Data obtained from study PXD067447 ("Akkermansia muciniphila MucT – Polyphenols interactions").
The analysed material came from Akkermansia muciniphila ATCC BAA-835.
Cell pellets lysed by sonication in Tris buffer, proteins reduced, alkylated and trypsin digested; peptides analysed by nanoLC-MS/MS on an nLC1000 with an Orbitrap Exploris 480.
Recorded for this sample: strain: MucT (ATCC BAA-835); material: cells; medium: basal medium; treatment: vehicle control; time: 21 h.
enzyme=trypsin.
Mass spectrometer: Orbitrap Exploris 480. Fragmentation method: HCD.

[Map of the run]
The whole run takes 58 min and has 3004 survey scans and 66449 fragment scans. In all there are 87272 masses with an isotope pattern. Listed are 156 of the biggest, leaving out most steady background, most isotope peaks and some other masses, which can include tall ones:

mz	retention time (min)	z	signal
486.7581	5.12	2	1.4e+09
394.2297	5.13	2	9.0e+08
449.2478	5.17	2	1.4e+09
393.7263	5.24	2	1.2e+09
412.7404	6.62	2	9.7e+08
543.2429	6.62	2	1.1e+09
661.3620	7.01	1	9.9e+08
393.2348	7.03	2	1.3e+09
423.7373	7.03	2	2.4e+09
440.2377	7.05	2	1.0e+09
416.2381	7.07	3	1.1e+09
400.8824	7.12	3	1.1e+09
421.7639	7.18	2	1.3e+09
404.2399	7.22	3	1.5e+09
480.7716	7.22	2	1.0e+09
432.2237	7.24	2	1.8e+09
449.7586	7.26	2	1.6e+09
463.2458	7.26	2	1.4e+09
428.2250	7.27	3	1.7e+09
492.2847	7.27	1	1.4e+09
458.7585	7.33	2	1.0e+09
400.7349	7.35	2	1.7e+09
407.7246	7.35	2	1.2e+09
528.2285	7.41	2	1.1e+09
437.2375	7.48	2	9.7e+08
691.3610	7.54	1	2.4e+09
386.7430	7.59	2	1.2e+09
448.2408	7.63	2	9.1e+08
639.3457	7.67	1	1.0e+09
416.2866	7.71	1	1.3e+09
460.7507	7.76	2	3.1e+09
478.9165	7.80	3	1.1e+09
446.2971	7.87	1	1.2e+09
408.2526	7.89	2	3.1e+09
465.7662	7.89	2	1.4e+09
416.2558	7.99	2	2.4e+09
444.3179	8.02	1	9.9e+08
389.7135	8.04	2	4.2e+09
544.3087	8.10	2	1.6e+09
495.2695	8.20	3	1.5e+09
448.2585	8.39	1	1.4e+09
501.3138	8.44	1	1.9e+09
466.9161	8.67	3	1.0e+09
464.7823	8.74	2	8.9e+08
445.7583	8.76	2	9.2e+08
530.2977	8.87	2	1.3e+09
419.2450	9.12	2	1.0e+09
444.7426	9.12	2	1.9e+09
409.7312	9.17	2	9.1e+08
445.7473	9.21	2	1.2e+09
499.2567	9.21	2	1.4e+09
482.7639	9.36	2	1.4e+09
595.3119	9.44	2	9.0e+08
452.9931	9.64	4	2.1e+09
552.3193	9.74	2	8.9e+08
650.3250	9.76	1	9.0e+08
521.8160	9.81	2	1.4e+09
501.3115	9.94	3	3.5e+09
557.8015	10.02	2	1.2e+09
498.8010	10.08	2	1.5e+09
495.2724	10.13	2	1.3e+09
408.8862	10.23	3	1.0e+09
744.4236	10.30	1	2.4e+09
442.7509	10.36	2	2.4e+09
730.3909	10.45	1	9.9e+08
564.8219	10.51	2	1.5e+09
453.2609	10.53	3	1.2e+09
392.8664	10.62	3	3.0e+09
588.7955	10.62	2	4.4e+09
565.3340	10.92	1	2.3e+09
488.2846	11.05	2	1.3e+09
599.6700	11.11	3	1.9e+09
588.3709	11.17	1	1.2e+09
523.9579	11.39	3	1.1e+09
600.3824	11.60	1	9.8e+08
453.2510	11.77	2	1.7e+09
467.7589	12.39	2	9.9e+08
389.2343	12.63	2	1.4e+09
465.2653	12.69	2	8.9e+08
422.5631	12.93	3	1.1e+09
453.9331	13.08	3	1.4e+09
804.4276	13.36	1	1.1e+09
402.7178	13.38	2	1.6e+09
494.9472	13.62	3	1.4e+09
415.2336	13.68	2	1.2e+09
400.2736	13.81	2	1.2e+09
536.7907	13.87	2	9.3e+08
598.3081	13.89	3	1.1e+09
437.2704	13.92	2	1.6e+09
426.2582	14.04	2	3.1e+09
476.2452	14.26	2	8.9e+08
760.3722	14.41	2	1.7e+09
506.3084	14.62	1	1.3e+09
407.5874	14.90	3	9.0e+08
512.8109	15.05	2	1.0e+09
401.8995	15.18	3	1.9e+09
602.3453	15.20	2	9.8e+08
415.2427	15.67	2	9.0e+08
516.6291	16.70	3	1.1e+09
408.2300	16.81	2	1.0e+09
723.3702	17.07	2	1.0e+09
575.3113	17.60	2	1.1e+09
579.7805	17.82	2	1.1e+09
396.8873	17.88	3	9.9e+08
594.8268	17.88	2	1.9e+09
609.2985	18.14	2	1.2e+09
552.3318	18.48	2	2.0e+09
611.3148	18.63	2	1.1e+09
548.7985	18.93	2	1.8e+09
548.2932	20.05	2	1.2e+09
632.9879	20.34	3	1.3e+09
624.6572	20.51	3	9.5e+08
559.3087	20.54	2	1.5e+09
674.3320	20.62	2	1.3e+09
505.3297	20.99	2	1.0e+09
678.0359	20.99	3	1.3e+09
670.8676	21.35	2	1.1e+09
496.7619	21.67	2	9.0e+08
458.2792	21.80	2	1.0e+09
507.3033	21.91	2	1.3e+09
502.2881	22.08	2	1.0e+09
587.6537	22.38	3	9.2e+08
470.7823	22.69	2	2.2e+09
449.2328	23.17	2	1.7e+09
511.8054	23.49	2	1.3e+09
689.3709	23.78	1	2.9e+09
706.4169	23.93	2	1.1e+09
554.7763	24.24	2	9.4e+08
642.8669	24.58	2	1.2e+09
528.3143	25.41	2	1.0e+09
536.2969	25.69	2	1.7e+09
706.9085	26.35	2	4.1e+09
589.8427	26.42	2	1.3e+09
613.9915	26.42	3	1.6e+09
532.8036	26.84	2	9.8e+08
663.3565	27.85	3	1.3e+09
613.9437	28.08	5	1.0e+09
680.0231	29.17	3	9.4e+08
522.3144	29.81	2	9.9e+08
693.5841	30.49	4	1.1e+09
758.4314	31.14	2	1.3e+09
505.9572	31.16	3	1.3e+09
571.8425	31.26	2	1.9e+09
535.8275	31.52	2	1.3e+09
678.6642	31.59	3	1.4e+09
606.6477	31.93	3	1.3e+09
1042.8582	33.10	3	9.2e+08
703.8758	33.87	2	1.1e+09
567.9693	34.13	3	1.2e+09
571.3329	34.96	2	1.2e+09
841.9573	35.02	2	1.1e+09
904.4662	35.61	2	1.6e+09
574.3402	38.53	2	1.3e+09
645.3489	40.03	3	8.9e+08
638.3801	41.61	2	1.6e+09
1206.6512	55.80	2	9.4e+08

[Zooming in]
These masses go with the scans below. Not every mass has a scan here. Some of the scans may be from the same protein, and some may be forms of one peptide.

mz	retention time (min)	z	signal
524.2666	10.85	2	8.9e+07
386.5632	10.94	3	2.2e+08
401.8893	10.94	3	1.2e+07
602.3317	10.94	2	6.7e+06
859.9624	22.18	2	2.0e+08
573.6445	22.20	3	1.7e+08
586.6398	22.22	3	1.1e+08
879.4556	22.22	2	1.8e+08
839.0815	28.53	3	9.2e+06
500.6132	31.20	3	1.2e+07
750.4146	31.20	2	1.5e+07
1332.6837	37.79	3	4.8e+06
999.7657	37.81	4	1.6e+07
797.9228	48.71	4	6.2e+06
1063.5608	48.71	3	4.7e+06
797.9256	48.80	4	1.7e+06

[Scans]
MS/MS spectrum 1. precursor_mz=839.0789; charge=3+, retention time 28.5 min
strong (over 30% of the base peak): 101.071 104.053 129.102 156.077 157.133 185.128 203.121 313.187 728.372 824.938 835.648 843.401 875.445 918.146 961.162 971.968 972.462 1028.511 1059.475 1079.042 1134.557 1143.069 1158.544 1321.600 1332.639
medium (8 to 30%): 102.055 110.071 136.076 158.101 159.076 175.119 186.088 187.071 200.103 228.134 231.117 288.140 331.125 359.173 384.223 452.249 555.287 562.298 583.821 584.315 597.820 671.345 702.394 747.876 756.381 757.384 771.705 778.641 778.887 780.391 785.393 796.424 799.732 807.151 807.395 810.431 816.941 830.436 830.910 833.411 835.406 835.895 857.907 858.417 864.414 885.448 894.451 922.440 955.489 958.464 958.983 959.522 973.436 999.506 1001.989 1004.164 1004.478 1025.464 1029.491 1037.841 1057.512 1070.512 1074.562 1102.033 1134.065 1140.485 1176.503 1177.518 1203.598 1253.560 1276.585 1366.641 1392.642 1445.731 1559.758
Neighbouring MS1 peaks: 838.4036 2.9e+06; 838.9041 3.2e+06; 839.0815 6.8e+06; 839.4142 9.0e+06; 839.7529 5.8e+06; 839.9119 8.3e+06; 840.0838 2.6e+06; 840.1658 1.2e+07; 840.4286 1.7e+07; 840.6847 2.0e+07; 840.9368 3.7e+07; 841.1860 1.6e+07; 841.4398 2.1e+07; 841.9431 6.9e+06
Candidates:
#1 AIQAESGADINIEEDGTVHIYAAK: 0.99
From: Polyribonucleotide nucleotidyltransferase (pnp, B2UNA9)
Fragment ions: imm(Q) 101.07; imm(E) 102.06; imm(H) 110.07; y1-H2O+ 129.10; imm(Y) 136.08; a2+ 157.13; b2+ 185.13; b3+ 313.19; internal SGAD 331.13; b4+ 384.22; y4+ 452.25; y6+ 702.39; y14++ 780.39; parent-NH3+++ 833.41; y16-H2O++ 885.45; y16++ 894.45; y18++ 958.46; y9+ 959.52; y19++ 1001.99; b11+ 1070.51; y10+ 1074.56; y21++ 1102.03; y11+ 1203.60; y12+ 1332.64; y13+ 1445.73; y14+ 1559.76
Probable second peptide in the scan: MVQTLVEKGHAYVSEDGSVYFR (3+, m/z 839.08): y1+ 175.12; b2+ 231.12; b3+ 359.17; y4+ 584.32; y6+ 728.37; y7+ 843.40; y9+ 1059.48; y10+ 1158.54; y11+ 1321.60; y12+ 1392.64

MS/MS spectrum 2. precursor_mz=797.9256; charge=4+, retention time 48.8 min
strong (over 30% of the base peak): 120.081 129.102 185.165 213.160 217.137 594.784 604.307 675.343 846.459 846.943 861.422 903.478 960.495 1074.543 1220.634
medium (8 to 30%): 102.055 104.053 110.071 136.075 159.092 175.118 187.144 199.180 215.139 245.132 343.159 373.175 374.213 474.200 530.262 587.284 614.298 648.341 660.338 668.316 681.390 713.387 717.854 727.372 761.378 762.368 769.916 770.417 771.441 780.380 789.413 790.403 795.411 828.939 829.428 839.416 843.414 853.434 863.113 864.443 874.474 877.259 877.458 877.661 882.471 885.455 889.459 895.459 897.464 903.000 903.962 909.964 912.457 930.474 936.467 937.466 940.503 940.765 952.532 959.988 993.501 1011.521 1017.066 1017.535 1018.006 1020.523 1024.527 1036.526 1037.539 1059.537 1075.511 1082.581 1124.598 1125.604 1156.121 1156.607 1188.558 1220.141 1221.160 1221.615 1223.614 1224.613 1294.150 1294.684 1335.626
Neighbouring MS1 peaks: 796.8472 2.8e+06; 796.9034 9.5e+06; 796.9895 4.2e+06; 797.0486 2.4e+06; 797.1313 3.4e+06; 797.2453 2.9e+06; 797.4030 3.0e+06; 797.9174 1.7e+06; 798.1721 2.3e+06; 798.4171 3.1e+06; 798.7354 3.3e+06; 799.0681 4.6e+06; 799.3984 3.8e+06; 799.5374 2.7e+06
Candidates:
#1 IVSTTTFGAFMEVLPGKDGLIHISELAEGR: 0.90
From: Polyribonucleotide nucleotidyltransferase (pnp, B2UNA9)
Fragment ions: imm(E) 102.06; imm(M) 104.05; imm(H) 110.07; imm(F) 120.08; y1+ 175.12; a2+ 185.17; b2+ 213.16; y7+ 761.38; b8-H2O+ 789.41; y16++ 846.46; y8+ 874.47; y17++ 903.00; y18++ 952.53; y9-H2O+ 993.50; y9+ 1011.52; y19++ 1017.07; b20-NH3++ 1024.53; y20++ 1082.58; y10+ 1124.60; y21++ 1156.12; y23++ 1220.14; y23++ isotope 1220.63

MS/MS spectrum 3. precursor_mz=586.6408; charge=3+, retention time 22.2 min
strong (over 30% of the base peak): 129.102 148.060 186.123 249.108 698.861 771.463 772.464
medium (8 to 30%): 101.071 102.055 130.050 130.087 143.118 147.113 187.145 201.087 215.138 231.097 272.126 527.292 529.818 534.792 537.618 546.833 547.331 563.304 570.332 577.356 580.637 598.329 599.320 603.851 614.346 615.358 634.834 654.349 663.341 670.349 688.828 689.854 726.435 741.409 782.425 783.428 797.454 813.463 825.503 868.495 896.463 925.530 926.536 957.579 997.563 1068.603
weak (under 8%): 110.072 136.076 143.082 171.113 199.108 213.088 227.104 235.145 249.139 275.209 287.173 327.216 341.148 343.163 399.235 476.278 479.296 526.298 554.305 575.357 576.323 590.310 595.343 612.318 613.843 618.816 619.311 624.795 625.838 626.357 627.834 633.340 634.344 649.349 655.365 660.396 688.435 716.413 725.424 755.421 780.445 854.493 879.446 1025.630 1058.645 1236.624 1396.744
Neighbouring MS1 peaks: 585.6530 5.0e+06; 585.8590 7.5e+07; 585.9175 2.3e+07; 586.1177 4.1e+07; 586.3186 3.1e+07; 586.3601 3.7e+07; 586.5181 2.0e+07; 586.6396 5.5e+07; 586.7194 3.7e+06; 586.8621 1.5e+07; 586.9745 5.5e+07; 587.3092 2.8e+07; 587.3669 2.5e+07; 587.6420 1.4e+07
Candidates:
#1 AALRDAKAAEAEAAGITE: 0.99
From: Polyribonucleotide nucleotidyltransferase (pnp, B2UNA9)
Fragment ions: imm(E) 102.06; y1-H2O+ 130.05; b2+ 143.08; y1+ 148.06; y2-H2O+ 231.10; y2+ 249.11; internal AAE 272.13; internal AAEA 343.16; b8++ 399.24; b5+ 527.29; b11++ 534.79; a6+ 570.33; parent-H2O+++ 580.64; b12-H2O++ 590.31; b6+ 598.33; b12++ 599.32; b13-H2O++ 625.84; b13++ 634.83; b14++ 670.35; b15-H2O++ 689.85; b15++ 698.86; b7+ 726.44; b8-NH3+ 780.45; b8+ 797.45; b9+ 868.50

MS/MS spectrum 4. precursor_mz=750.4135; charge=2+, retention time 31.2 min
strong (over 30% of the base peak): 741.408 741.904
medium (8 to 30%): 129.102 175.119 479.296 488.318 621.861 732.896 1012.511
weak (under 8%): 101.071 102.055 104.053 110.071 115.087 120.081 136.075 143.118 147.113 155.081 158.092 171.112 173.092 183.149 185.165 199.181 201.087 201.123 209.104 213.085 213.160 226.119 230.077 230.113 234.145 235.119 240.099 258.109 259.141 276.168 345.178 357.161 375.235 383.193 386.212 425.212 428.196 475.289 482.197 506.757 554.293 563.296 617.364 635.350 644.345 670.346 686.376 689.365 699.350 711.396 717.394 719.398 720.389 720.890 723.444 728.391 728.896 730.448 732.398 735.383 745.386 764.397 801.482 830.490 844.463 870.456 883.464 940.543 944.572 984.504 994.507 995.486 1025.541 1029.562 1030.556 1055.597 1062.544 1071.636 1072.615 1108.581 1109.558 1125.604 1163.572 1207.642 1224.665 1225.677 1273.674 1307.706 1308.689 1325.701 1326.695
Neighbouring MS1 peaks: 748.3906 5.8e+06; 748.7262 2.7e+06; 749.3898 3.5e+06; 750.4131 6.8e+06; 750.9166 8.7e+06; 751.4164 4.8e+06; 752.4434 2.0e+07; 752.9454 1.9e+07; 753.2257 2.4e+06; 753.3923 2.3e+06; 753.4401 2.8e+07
Candidates:
#1 QEGLDRALELVTR: 0.99
From: Polyribonucleotide nucleotidyltransferase (pnp, B2UNA9)
Fragment ions: a1+ 101.07; imm(E) 102.06; internal GL-CO 143.12; y1-NH3+ 158.09; internal GL 171.11; y1+ 175.12; internal LV-CO 185.17; internal VT 201.12; internal LV 213.16; a2+ 230.11; b2-H2O+ 240.10; b2+ 258.11; y2-NH3+ 259.14; y2+ 276.17; y3+ 375.24; y8++ 479.30; y4+ 488.32; b9++ 506.76; b10-H2O++ 554.29; b10++ 563.30; y5+ 617.36; y11++ 621.86; y12++ 686.38; b6+ 699.35; y6+ 730.45; parent-H2O++ 741.41; parent-NH3++ 741.90; y7+ 801.48; b8+ 883.46; y8-NH3+ 940.54; b9-H2O+ 994.51; b9-NH3+ 995.49; b9+ 1012.51; y9-NH3+ 1055.60; y9+ 1072.62; b10-NH3+ 1108.58; b10+ 1125.60; b11-NH3+ 1207.64; b11+ 1224.67; y11-NH3+ 1225.68; b12-H2O+ 1307.71; b12-NH3+ 1308.69; b12+ 1325.70; b12+ isotope 1326.70

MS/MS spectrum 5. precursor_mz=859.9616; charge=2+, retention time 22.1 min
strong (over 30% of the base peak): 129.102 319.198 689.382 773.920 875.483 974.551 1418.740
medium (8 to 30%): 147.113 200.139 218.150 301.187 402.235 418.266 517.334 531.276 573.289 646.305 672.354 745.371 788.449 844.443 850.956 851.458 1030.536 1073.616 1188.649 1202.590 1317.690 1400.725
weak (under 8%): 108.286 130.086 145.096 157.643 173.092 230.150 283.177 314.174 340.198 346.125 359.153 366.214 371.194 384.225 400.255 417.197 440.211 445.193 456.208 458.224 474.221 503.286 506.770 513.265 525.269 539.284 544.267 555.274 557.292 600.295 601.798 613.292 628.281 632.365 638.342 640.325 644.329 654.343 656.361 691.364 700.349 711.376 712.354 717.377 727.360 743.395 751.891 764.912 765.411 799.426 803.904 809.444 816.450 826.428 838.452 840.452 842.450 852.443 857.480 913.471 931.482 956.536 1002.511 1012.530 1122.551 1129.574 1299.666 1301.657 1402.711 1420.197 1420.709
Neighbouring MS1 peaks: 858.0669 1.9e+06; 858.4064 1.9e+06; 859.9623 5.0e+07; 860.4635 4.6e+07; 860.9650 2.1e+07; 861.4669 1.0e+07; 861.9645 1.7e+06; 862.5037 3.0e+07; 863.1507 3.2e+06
Candidates:
#1 TAKTEDVVSVGDVVTAK: 0.99
From: Polyribonucleotide nucleotidyltransferase (pnp, B2UNA9)
Fragment ions: y1-H2O+ 129.10; y1-NH3+ 130.09; a2+ 145.10; y1+ 147.11; b2+ 173.09; y2-H2O+ 200.14; y2+ 218.15; internal KT 230.15; b3-H2O+ 283.18; b3+ 301.19; y3+ 319.20; internal TED 346.13; internal SVGD 359.15; internal VGDV 371.19; b4-H2O+ 384.23; y4-H2O+ 400.26; b4+ 402.24; y4+ 418.27; internal TEDV 445.19; internal KTED 474.22; b10-H2O++ 506.77; b5-H2O+ 513.27; y5+ 517.33; b5+ 531.28; b12++ 601.80; y6+ 632.37; b6+ 646.31; y7-NH3+ 672.35; y7+ 689.38; a7+ 717.38; b7-H2O+ 727.36; b7+ 745.37; y15-H2O++ 764.91; y15-NH3++ 765.41; y15++ 773.92; y8+ 788.45; y16++ 809.44; a8+ 816.45; b8-H2O+ 826.43; b8+ 844.44; parent-H2O++ 850.96; parent-H2O++ isotope 851.46; y9-H2O+ 857.48; y9+ 875.48; b9-H2O+ 913.47; y10-H2O+ 956.54; y10+ 974.55; b10-H2O+ 1012.53; b10+ 1030.54; y11+ 1073.62; y12+ 1188.65; b12+ 1202.59; b13+ 1301.66; y13+ 1317.69; b14+ 1400.73; y14+ 1418.74

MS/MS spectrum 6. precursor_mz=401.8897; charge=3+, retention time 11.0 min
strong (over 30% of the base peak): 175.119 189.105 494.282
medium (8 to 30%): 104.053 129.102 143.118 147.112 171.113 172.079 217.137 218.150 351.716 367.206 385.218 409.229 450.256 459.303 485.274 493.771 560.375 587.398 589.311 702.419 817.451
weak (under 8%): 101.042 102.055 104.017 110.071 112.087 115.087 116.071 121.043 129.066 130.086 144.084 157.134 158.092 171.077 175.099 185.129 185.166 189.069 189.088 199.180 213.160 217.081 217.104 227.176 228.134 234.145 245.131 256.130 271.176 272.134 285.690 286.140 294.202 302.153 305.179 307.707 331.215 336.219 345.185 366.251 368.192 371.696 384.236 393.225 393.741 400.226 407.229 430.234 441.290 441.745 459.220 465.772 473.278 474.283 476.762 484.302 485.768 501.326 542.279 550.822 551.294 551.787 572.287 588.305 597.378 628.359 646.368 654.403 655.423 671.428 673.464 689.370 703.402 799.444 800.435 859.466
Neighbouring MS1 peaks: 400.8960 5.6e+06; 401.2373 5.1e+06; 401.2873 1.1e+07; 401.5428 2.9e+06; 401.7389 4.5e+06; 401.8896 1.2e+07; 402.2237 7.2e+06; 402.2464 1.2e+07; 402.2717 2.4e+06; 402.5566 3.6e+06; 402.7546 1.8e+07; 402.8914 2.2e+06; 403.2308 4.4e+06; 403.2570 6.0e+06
Candidates:
#1 CIGIDDKGRVK: 0.99
From: Polyribonucleotide nucleotidyltransferase (pnp, B2UNA9)
Fragment ions: imm(R-NH3) 112.09; y1-H2O+ 129.10; y1-NH3+ 130.09; y1+ 147.11; a2+ 189.11; y5-NH3++ 285.69; internal GID 286.14; y5++ 294.20; y6++ 351.72; y7-H2O++ 400.23; y7++ 409.23; y4-H2O+ 441.29; y4+ 459.30; y8++ 465.77; y9-H2O++ 485.27; y9-NH3++ 485.77; y9++ 494.28; y10++ 550.82; y5+ 587.40; y6+ 702.42; y7-H2O+ 799.44; y7+ 817.45

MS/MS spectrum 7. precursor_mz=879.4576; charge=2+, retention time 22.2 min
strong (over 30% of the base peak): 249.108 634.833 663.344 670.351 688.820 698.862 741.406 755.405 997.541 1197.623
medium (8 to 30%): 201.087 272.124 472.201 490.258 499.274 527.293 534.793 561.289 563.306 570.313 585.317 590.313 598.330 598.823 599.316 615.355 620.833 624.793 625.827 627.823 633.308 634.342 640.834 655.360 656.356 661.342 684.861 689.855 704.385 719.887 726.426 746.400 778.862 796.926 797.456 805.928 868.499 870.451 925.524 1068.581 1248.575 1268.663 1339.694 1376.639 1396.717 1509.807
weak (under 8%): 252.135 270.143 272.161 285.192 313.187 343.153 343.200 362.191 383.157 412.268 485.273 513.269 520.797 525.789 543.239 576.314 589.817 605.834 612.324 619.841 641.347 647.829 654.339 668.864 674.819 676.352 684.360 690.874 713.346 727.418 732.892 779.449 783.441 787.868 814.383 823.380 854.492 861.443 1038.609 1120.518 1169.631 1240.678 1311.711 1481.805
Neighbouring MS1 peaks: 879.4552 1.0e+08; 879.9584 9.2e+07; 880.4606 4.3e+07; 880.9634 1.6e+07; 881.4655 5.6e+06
The same neutral mass as scan 3, in a different charge state and at about the same time. Recurring here: scan 3's b8+, b9+, b11++, b12++, b13++, b14++, b15++ and y2+.
Candidates:
#1 AALRDAKAAEAEAAGITE: 0.99
From: Polyribonucleotide nucleotidyltransferase (pnp, B2UNA9)
Fragment ions: internal AE 201.09; y2+ 249.11; internal AAE 272.12; internal GIT 272.16; internal AAGI 313.19; internal AGIT 343.20; y3+ 362.19; b4+ 412.27; b10++ 499.27; b11-H2O++ 525.79; b5+ 527.29; b11++ 534.79; y6+ 561.29; b12-H2O++ 590.31; b6+ 598.33; b12++ 599.32; b13-H2O++ 625.83; b13++ 634.83; b14-H2O++ 661.34; b14++ 670.35; b15-H2O++ 689.86; b15++ 698.86; b7+ 726.43; b16-H2O++ 746.40; b16++ 755.41; b8-H2O+ 779.45; b17-H2O++ 796.93; b8+ 797.46; b17++ 805.93; b9+ 868.50; parent-H2O++ 870.45; b10+ 997.54; b11+ 1068.58; a12+ 1169.63; b12+ 1197.62; b13+ 1268.66; b14+ 1339.69; b15+ 1396.72; a16+ 1481.81; b16+ 1509.81

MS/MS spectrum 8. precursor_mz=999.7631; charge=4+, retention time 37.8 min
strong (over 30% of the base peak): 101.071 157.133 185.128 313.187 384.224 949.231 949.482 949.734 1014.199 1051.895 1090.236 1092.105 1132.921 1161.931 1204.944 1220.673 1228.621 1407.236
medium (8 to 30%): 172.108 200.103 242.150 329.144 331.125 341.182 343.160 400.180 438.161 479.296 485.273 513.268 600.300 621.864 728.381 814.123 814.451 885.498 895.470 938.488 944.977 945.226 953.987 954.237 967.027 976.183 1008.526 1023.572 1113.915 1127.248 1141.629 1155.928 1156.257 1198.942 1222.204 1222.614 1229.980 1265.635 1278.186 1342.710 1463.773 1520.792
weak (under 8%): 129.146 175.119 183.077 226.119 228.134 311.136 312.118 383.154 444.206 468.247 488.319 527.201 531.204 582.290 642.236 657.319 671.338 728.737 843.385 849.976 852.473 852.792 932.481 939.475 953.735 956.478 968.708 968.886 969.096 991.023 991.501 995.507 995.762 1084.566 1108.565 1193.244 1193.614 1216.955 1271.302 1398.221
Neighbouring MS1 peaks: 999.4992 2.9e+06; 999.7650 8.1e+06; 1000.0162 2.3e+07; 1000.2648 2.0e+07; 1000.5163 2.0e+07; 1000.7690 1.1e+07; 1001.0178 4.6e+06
Compared with scan 1, this peptide measures about 1480.81 Da heavier. Shared peaks include scan 1's b2+, b3+ and b4+. Moved by the same mass, divided by the ion's charge: that scan's y14++ to 1520.79 (y27++ here).
Candidates:
#1 AIQAESGADINIEEDGTVHIYAAKQEGLDRALELVTR: 0.99
From: Polyribonucleotide nucleotidyltransferase (pnp, B2UNA9)
Fragment ions: imm(Q) 101.07; a2+ 157.13; internal QA-CO 172.11; y1+ 175.12; b2+ 185.13; internal QA 200.10; internal IN 228.13; internal IQ 242.15; internal QAE-H2O 311.14; b3+ 313.19; internal QAE 329.14; internal SGAD 331.13; internal DIN 343.16; b4+ 384.22; y8++ 479.30; a5+ 485.27; y4+ 488.32; b5+ 513.27; b6-H2O+ 582.29; b6+ 600.30; y11++ 621.86; b7+ 657.32; y22+++ 814.12; y14++ 814.45; b9+ 843.39; y15++ 849.98; y23+++ 852.47; y16++ 885.50; y24+++ 895.47; y25+++ 938.49; y35++++ 953.74; y35++++ isotope 953.99; y35++++ 2nd isotope 954.24; b10+ 956.48; y17++ 967.03; y26+++ 976.18; parent-NH3++++ 995.51; parent-NH3++++ isotope 995.76; y27+++ 1014.20; y18++ 1023.57; y28+++ 1051.90; y29+++ 1090.24; y19++ 1092.11; y30+++ 1113.92; b32+++ 1127.25; y31+++ 1132.92; y20++ 1141.63; y32+++ 1161.93; y33+++ 1204.94; y22++ 1220.67; y34+++ 1228.62; y35+++ 1271.30; y23++ 1278.19; y24++ 1342.71; y25-H2O++ 1398.22; y25++ 1407.24; y26++ 1463.77; y27++ 1520.79

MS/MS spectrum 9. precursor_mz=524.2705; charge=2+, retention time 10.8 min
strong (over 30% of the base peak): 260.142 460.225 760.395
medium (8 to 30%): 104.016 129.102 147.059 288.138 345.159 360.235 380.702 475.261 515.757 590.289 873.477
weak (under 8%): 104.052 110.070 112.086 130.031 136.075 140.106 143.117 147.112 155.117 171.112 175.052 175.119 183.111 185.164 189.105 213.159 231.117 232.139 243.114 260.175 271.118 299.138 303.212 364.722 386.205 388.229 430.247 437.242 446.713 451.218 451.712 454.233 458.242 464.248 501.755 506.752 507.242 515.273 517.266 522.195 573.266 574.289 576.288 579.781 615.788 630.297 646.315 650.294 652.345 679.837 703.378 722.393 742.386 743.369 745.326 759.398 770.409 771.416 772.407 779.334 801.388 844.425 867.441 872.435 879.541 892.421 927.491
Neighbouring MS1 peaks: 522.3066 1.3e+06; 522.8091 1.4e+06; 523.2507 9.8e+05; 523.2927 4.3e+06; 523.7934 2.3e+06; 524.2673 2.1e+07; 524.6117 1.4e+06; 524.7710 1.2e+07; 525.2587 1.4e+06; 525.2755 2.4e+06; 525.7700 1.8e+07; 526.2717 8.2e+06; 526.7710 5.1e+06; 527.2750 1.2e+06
Candidates:
#1 C(pam)IGIDDKGR: 0.90
From: Polyribonucleotide nucleotidyltransferase (pnp, B2UNA9)
Fragment ions: imm(R-NH3) 112.09; internal IG-CO 143.12; a1+ 147.06; internal IG 171.11; y1+ 175.12; y2+ 232.14; a2+ 260.14; b2+ 288.14; b3+ 345.16; y3+ 360.24; y7++ 380.70; a4+ 430.25; y8++ 437.24; b4+ 458.24; y4+ 475.26; parent-NH3++ 515.76; b5+ 573.27; y5+ 590.29; y6+ 703.38; y7-H2O+ 742.39; y7-NH3+ 743.37; y7+ 760.40; y8+ 873.48

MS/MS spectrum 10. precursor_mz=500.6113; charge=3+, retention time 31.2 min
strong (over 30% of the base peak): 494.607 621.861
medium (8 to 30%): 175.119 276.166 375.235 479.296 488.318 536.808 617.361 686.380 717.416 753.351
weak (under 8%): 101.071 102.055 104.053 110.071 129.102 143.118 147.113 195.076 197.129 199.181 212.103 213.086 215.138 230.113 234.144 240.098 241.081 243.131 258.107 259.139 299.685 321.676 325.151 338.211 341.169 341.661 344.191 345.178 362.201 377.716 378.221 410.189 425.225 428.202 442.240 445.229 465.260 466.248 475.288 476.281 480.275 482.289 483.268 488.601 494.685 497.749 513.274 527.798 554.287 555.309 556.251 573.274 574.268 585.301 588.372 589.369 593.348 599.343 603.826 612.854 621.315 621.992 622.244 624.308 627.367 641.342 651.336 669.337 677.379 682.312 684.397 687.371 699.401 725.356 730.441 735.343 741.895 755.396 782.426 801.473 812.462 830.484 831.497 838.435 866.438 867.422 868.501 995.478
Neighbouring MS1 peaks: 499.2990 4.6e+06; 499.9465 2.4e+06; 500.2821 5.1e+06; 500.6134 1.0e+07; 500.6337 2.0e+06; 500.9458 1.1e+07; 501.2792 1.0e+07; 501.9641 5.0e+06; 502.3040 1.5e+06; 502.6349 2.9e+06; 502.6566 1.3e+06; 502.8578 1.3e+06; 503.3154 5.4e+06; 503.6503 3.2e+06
Same neutral mass as scan 4, in a different charge state and at about the same time. The peaks in common include that scan's y3+, y4+, y5+, y6+, y7+, y8++, y11++ and y12++.
Candidates:
#1 QEGLDRALELVTR: 0.99
From: Polyribonucleotide nucleotidyltransferase (pnp, B2UNA9)
Fragment ions: a1+ 101.07; imm(E) 102.06; y1+ 175.12; a2+ 230.11; b2-H2O+ 240.10; b2-NH3+ 241.08; b2+ 258.11; y2-NH3+ 259.14; y2+ 276.17; b6-H2O++ 341.17; b6-NH3++ 341.66; y3+ 375.24; b8++ 442.24; y8++ 479.30; y4+ 488.32; parent-H2O+++ 494.61; b9-H2O++ 497.75; y9-H2O++ 527.80; y9++ 536.81; b10-H2O++ 554.29; y10++ 593.35; y5-H2O+ 599.34; b11-H2O++ 603.83; y11-H2O++ 612.85; y5+ 617.36; y11++ 621.86; y12-H2O++ 677.38; b6-NH3+ 682.31; y12++ 686.38; y6+ 730.44; b7-NH3+ 753.35; y7+ 801.47; b8-NH3+ 866.44; b9-NH3+ 995.48

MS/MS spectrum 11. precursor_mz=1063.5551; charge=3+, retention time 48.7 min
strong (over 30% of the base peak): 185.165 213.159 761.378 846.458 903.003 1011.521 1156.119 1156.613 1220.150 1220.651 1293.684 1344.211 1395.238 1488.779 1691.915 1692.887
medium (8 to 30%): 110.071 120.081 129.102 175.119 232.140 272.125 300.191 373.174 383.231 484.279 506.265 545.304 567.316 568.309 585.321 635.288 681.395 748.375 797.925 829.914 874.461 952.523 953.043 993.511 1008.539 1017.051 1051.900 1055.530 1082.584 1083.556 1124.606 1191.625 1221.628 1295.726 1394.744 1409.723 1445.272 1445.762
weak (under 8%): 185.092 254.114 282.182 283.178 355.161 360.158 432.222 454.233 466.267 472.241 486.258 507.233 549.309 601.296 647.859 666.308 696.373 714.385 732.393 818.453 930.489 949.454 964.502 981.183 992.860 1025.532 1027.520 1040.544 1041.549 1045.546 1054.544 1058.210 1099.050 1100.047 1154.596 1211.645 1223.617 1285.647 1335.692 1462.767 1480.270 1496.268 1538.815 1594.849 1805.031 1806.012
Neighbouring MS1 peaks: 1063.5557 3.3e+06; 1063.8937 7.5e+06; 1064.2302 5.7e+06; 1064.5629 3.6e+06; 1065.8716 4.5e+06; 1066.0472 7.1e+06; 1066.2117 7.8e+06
The same neutral mass as scan 2, at another charge and at about the same time. Shared peaks include scan 2's y10+, y16++, y17++, y18++, y19++, y20++, y21++ and y23++.
Candidates:
#1 IVSTTTFGAFMEVLPGKDGLIHISELAEGR: 0.90
From: Polyribonucleotide nucleotidyltransferase (pnp, B2UNA9)
Fragment ions: imm(H) 110.07; imm(F) 120.08; y1+ 175.12; a2+ 185.17; b2+ 213.16; y2+ 232.14; b3-H2O+ 282.18; internal PGK 283.18; b3+ 300.19; internal MEV 360.16; b4-H2O+ 383.23; y4+ 432.22; b5-H2O+ 484.28; y9++ 506.27; y5+ 545.30; internal PGKDGL 568.31; b6-H2O+ 585.32; y12++ 647.86; y13-H2O++ 696.37; b7-H2O+ 732.39; y7+ 761.38; y15++ 797.93; y16++ 846.46; y8+ 874.46; y17++ 903.00; y18++ 952.52; y9-H2O+ 993.51; y19-NH3++ 1008.54; y9+ 1011.52; y19++ 1017.05; b10+ 1025.53; y20++ 1082.58; y10+ 1124.61; y21++ 1156.12; y21++ isotope 1156.61; y22++ 1191.63; y23-NH3++ 1211.65; y23++ 1220.15; y11-NH3+ 1220.65; y24++ 1293.68; y25-NH3++ 1335.69; y25++ 1344.21; y26++ 1394.74; y26++ isotope 1395.24; y13+ 1409.72; y27++ 1445.27; y27++ isotope 1445.76; y28-NH3++ 1480.27; y28++ 1488.78; b15+ 1594.85; y16+ 1691.92

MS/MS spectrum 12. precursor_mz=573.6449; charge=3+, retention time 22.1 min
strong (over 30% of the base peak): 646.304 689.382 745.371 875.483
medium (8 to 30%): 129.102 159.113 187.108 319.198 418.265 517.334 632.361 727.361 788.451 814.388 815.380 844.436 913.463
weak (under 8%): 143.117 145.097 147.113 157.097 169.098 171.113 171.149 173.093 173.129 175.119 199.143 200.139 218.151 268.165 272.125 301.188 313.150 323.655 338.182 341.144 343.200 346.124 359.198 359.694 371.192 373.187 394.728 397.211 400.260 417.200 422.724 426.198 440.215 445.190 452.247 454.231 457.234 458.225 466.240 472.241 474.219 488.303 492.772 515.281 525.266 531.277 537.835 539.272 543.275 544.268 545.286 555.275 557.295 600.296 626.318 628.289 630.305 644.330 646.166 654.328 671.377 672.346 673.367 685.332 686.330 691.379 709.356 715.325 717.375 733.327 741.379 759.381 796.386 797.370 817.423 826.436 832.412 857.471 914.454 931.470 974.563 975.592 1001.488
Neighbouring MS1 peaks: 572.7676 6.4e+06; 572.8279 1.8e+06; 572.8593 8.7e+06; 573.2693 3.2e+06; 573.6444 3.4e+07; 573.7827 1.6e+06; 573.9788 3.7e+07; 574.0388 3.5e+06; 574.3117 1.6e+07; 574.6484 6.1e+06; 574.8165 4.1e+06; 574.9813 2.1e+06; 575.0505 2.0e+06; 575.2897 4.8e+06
The same neutral mass as scan 5, at another charge and at about the same time. The peaks in common include scan 5's y2+, y3+, y4+, y5+, y6+, y7+, y8+ and y9+.
Candidates:
#1 TAKTEDVVSVGDVVTAK: 0.99
From: Polyribonucleotide nucleotidyltransferase (pnp, B2UNA9)
Fragment ions: y1-H2O+ 129.10; a2+ 145.10; y1+ 147.11; internal VG 157.10; internal VS-CO 159.11; internal VS-H2O 169.10; internal VV-CO 171.15; b2+ 173.09; internal VS 187.11; internal VV 199.14; y2-H2O+ 200.14; y2+ 218.15; internal VGD 272.13; b3+ 301.19; y3+ 319.20; b6++ 323.66; internal VSVG 343.20; internal TED 346.12; internal VGDV 371.19; b7++ 373.19; y8++ 394.73; y4-H2O+ 400.26; y4+ 418.27; b8++ 422.72; internal TEDV 445.19; b9-H2O++ 457.23; b9++ 466.24; internal KTED 474.22; y5+ 517.33; b5+ 531.28; b6-H2O+ 628.29; y6+ 632.36; b6+ 646.30; y7-H2O+ 671.38; y7+ 689.38; a7+ 717.38; b7-H2O+ 727.36; b7+ 745.37; y8+ 788.45; b8-H2O+ 826.44; b8+ 844.44; y9-H2O+ 857.47; y9+ 875.48; b9-H2O+ 913.46; b9-NH3+ 914.45; b9+ 931.47

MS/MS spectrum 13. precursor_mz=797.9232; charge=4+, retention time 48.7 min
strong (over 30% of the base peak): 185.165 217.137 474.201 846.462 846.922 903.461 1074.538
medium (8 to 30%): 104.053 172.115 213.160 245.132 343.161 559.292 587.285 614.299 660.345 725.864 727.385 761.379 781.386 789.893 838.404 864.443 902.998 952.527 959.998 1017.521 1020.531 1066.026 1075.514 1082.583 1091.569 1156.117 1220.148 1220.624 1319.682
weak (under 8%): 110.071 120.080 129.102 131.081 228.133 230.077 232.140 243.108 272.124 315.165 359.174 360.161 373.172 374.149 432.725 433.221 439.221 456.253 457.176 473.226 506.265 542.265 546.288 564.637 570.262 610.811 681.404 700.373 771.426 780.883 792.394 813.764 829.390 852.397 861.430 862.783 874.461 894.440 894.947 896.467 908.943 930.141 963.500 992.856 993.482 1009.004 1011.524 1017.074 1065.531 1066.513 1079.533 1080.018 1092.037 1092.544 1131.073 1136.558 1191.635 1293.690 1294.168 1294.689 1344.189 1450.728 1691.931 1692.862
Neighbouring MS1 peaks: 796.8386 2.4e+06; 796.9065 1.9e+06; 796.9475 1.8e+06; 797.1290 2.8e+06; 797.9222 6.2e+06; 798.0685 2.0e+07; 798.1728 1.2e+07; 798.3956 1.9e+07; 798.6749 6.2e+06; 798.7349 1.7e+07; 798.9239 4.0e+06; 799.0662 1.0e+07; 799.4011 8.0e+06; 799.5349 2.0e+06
The same precursor as scan 2 and at about the same time. The peaks in common include that scan's y9+, y16++, y17++, y18++, y19++, y20++, y21++ and y23++.
Candidates:
#1 IVSTTTFGAFMEVLPGKDGLIHISELAEGR: 0.99
From: Polyribonucleotide nucleotidyltransferase (pnp, B2UNA9)
Fragment ions: imm(M) 104.05; imm(H) 110.07; imm(F) 120.08; a2+ 185.17; b2+ 213.16; y2+ 232.14; internal MEV 360.16; y9++ 506.27; y16+++ 564.64; y7+ 761.38; y23+++ 813.76; y16++ 846.46; y24+++ 862.78; y8+ 874.46; y25+++ 896.47; y17++ 903.00; y26+++ 930.14; y18++ 952.53; y28+++ 992.86; y9+ 1011.52; y19++ 1017.07; y20++ 1082.58; y21++ 1156.12; y22++ 1191.64; y23++ 1220.15; y24++ 1293.69; y12+ 1294.69; y25++ 1344.19; y16+ 1691.93
Probable second peptide in the scan: MINDLINQM(ox)VEAGVHLGHQTR (3+, m/z 798.06): b2+ 245.13; b3+ 359.17; b4+ 474.20; b5+ 587.29; b6+ 700.37; y13+ 1450.73

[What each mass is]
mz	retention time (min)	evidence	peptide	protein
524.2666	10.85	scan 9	C(pam)IGIDDKGR	pnp
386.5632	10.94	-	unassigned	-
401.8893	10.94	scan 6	CIGIDDKGRVK	pnp
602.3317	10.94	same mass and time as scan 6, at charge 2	CIGIDDKGRVK	pnp
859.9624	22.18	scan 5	TAKTEDVVSVGDVVTAK	pnp
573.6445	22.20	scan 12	TAKTEDVVSVGDVVTAK	pnp
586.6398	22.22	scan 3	AALRDAKAAEAEAAGITE	pnp
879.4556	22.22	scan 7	AALRDAKAAEAEAAGITE	pnp
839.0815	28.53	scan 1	AIQAESGADINIEEDGTVHIYAAK	pnp
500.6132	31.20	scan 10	QEGLDRALELVTR	pnp
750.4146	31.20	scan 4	QEGLDRALELVTR	pnp
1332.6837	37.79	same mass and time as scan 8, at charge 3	AIQAESGADINIEEDGTVHIYAAKQEGLDRALELVTR	pnp
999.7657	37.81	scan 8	AIQAESGADINIEEDGTVHIYAAKQEGLDRALELVTR	pnp
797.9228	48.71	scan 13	IVSTTTFGAFMEVLPGKDGLIHISELAEGR	pnp
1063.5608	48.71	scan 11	IVSTTTFGAFMEVLPGKDGLIHISELAEGR	pnp
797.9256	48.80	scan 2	IVSTTTFGAFMEVLPGKDGLIHISELAEGR	pnp

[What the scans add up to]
- Scans 1, 2, 3, 4, 5, 6, 7, 8, 9, 10, 11, 12 and 13: 8 peptides of Polyribonucleotide nucleotidyltransferase (pnp, B2UNA9). These scans cover residues 584-620, 635-692 and 697-714 of its 714 residues.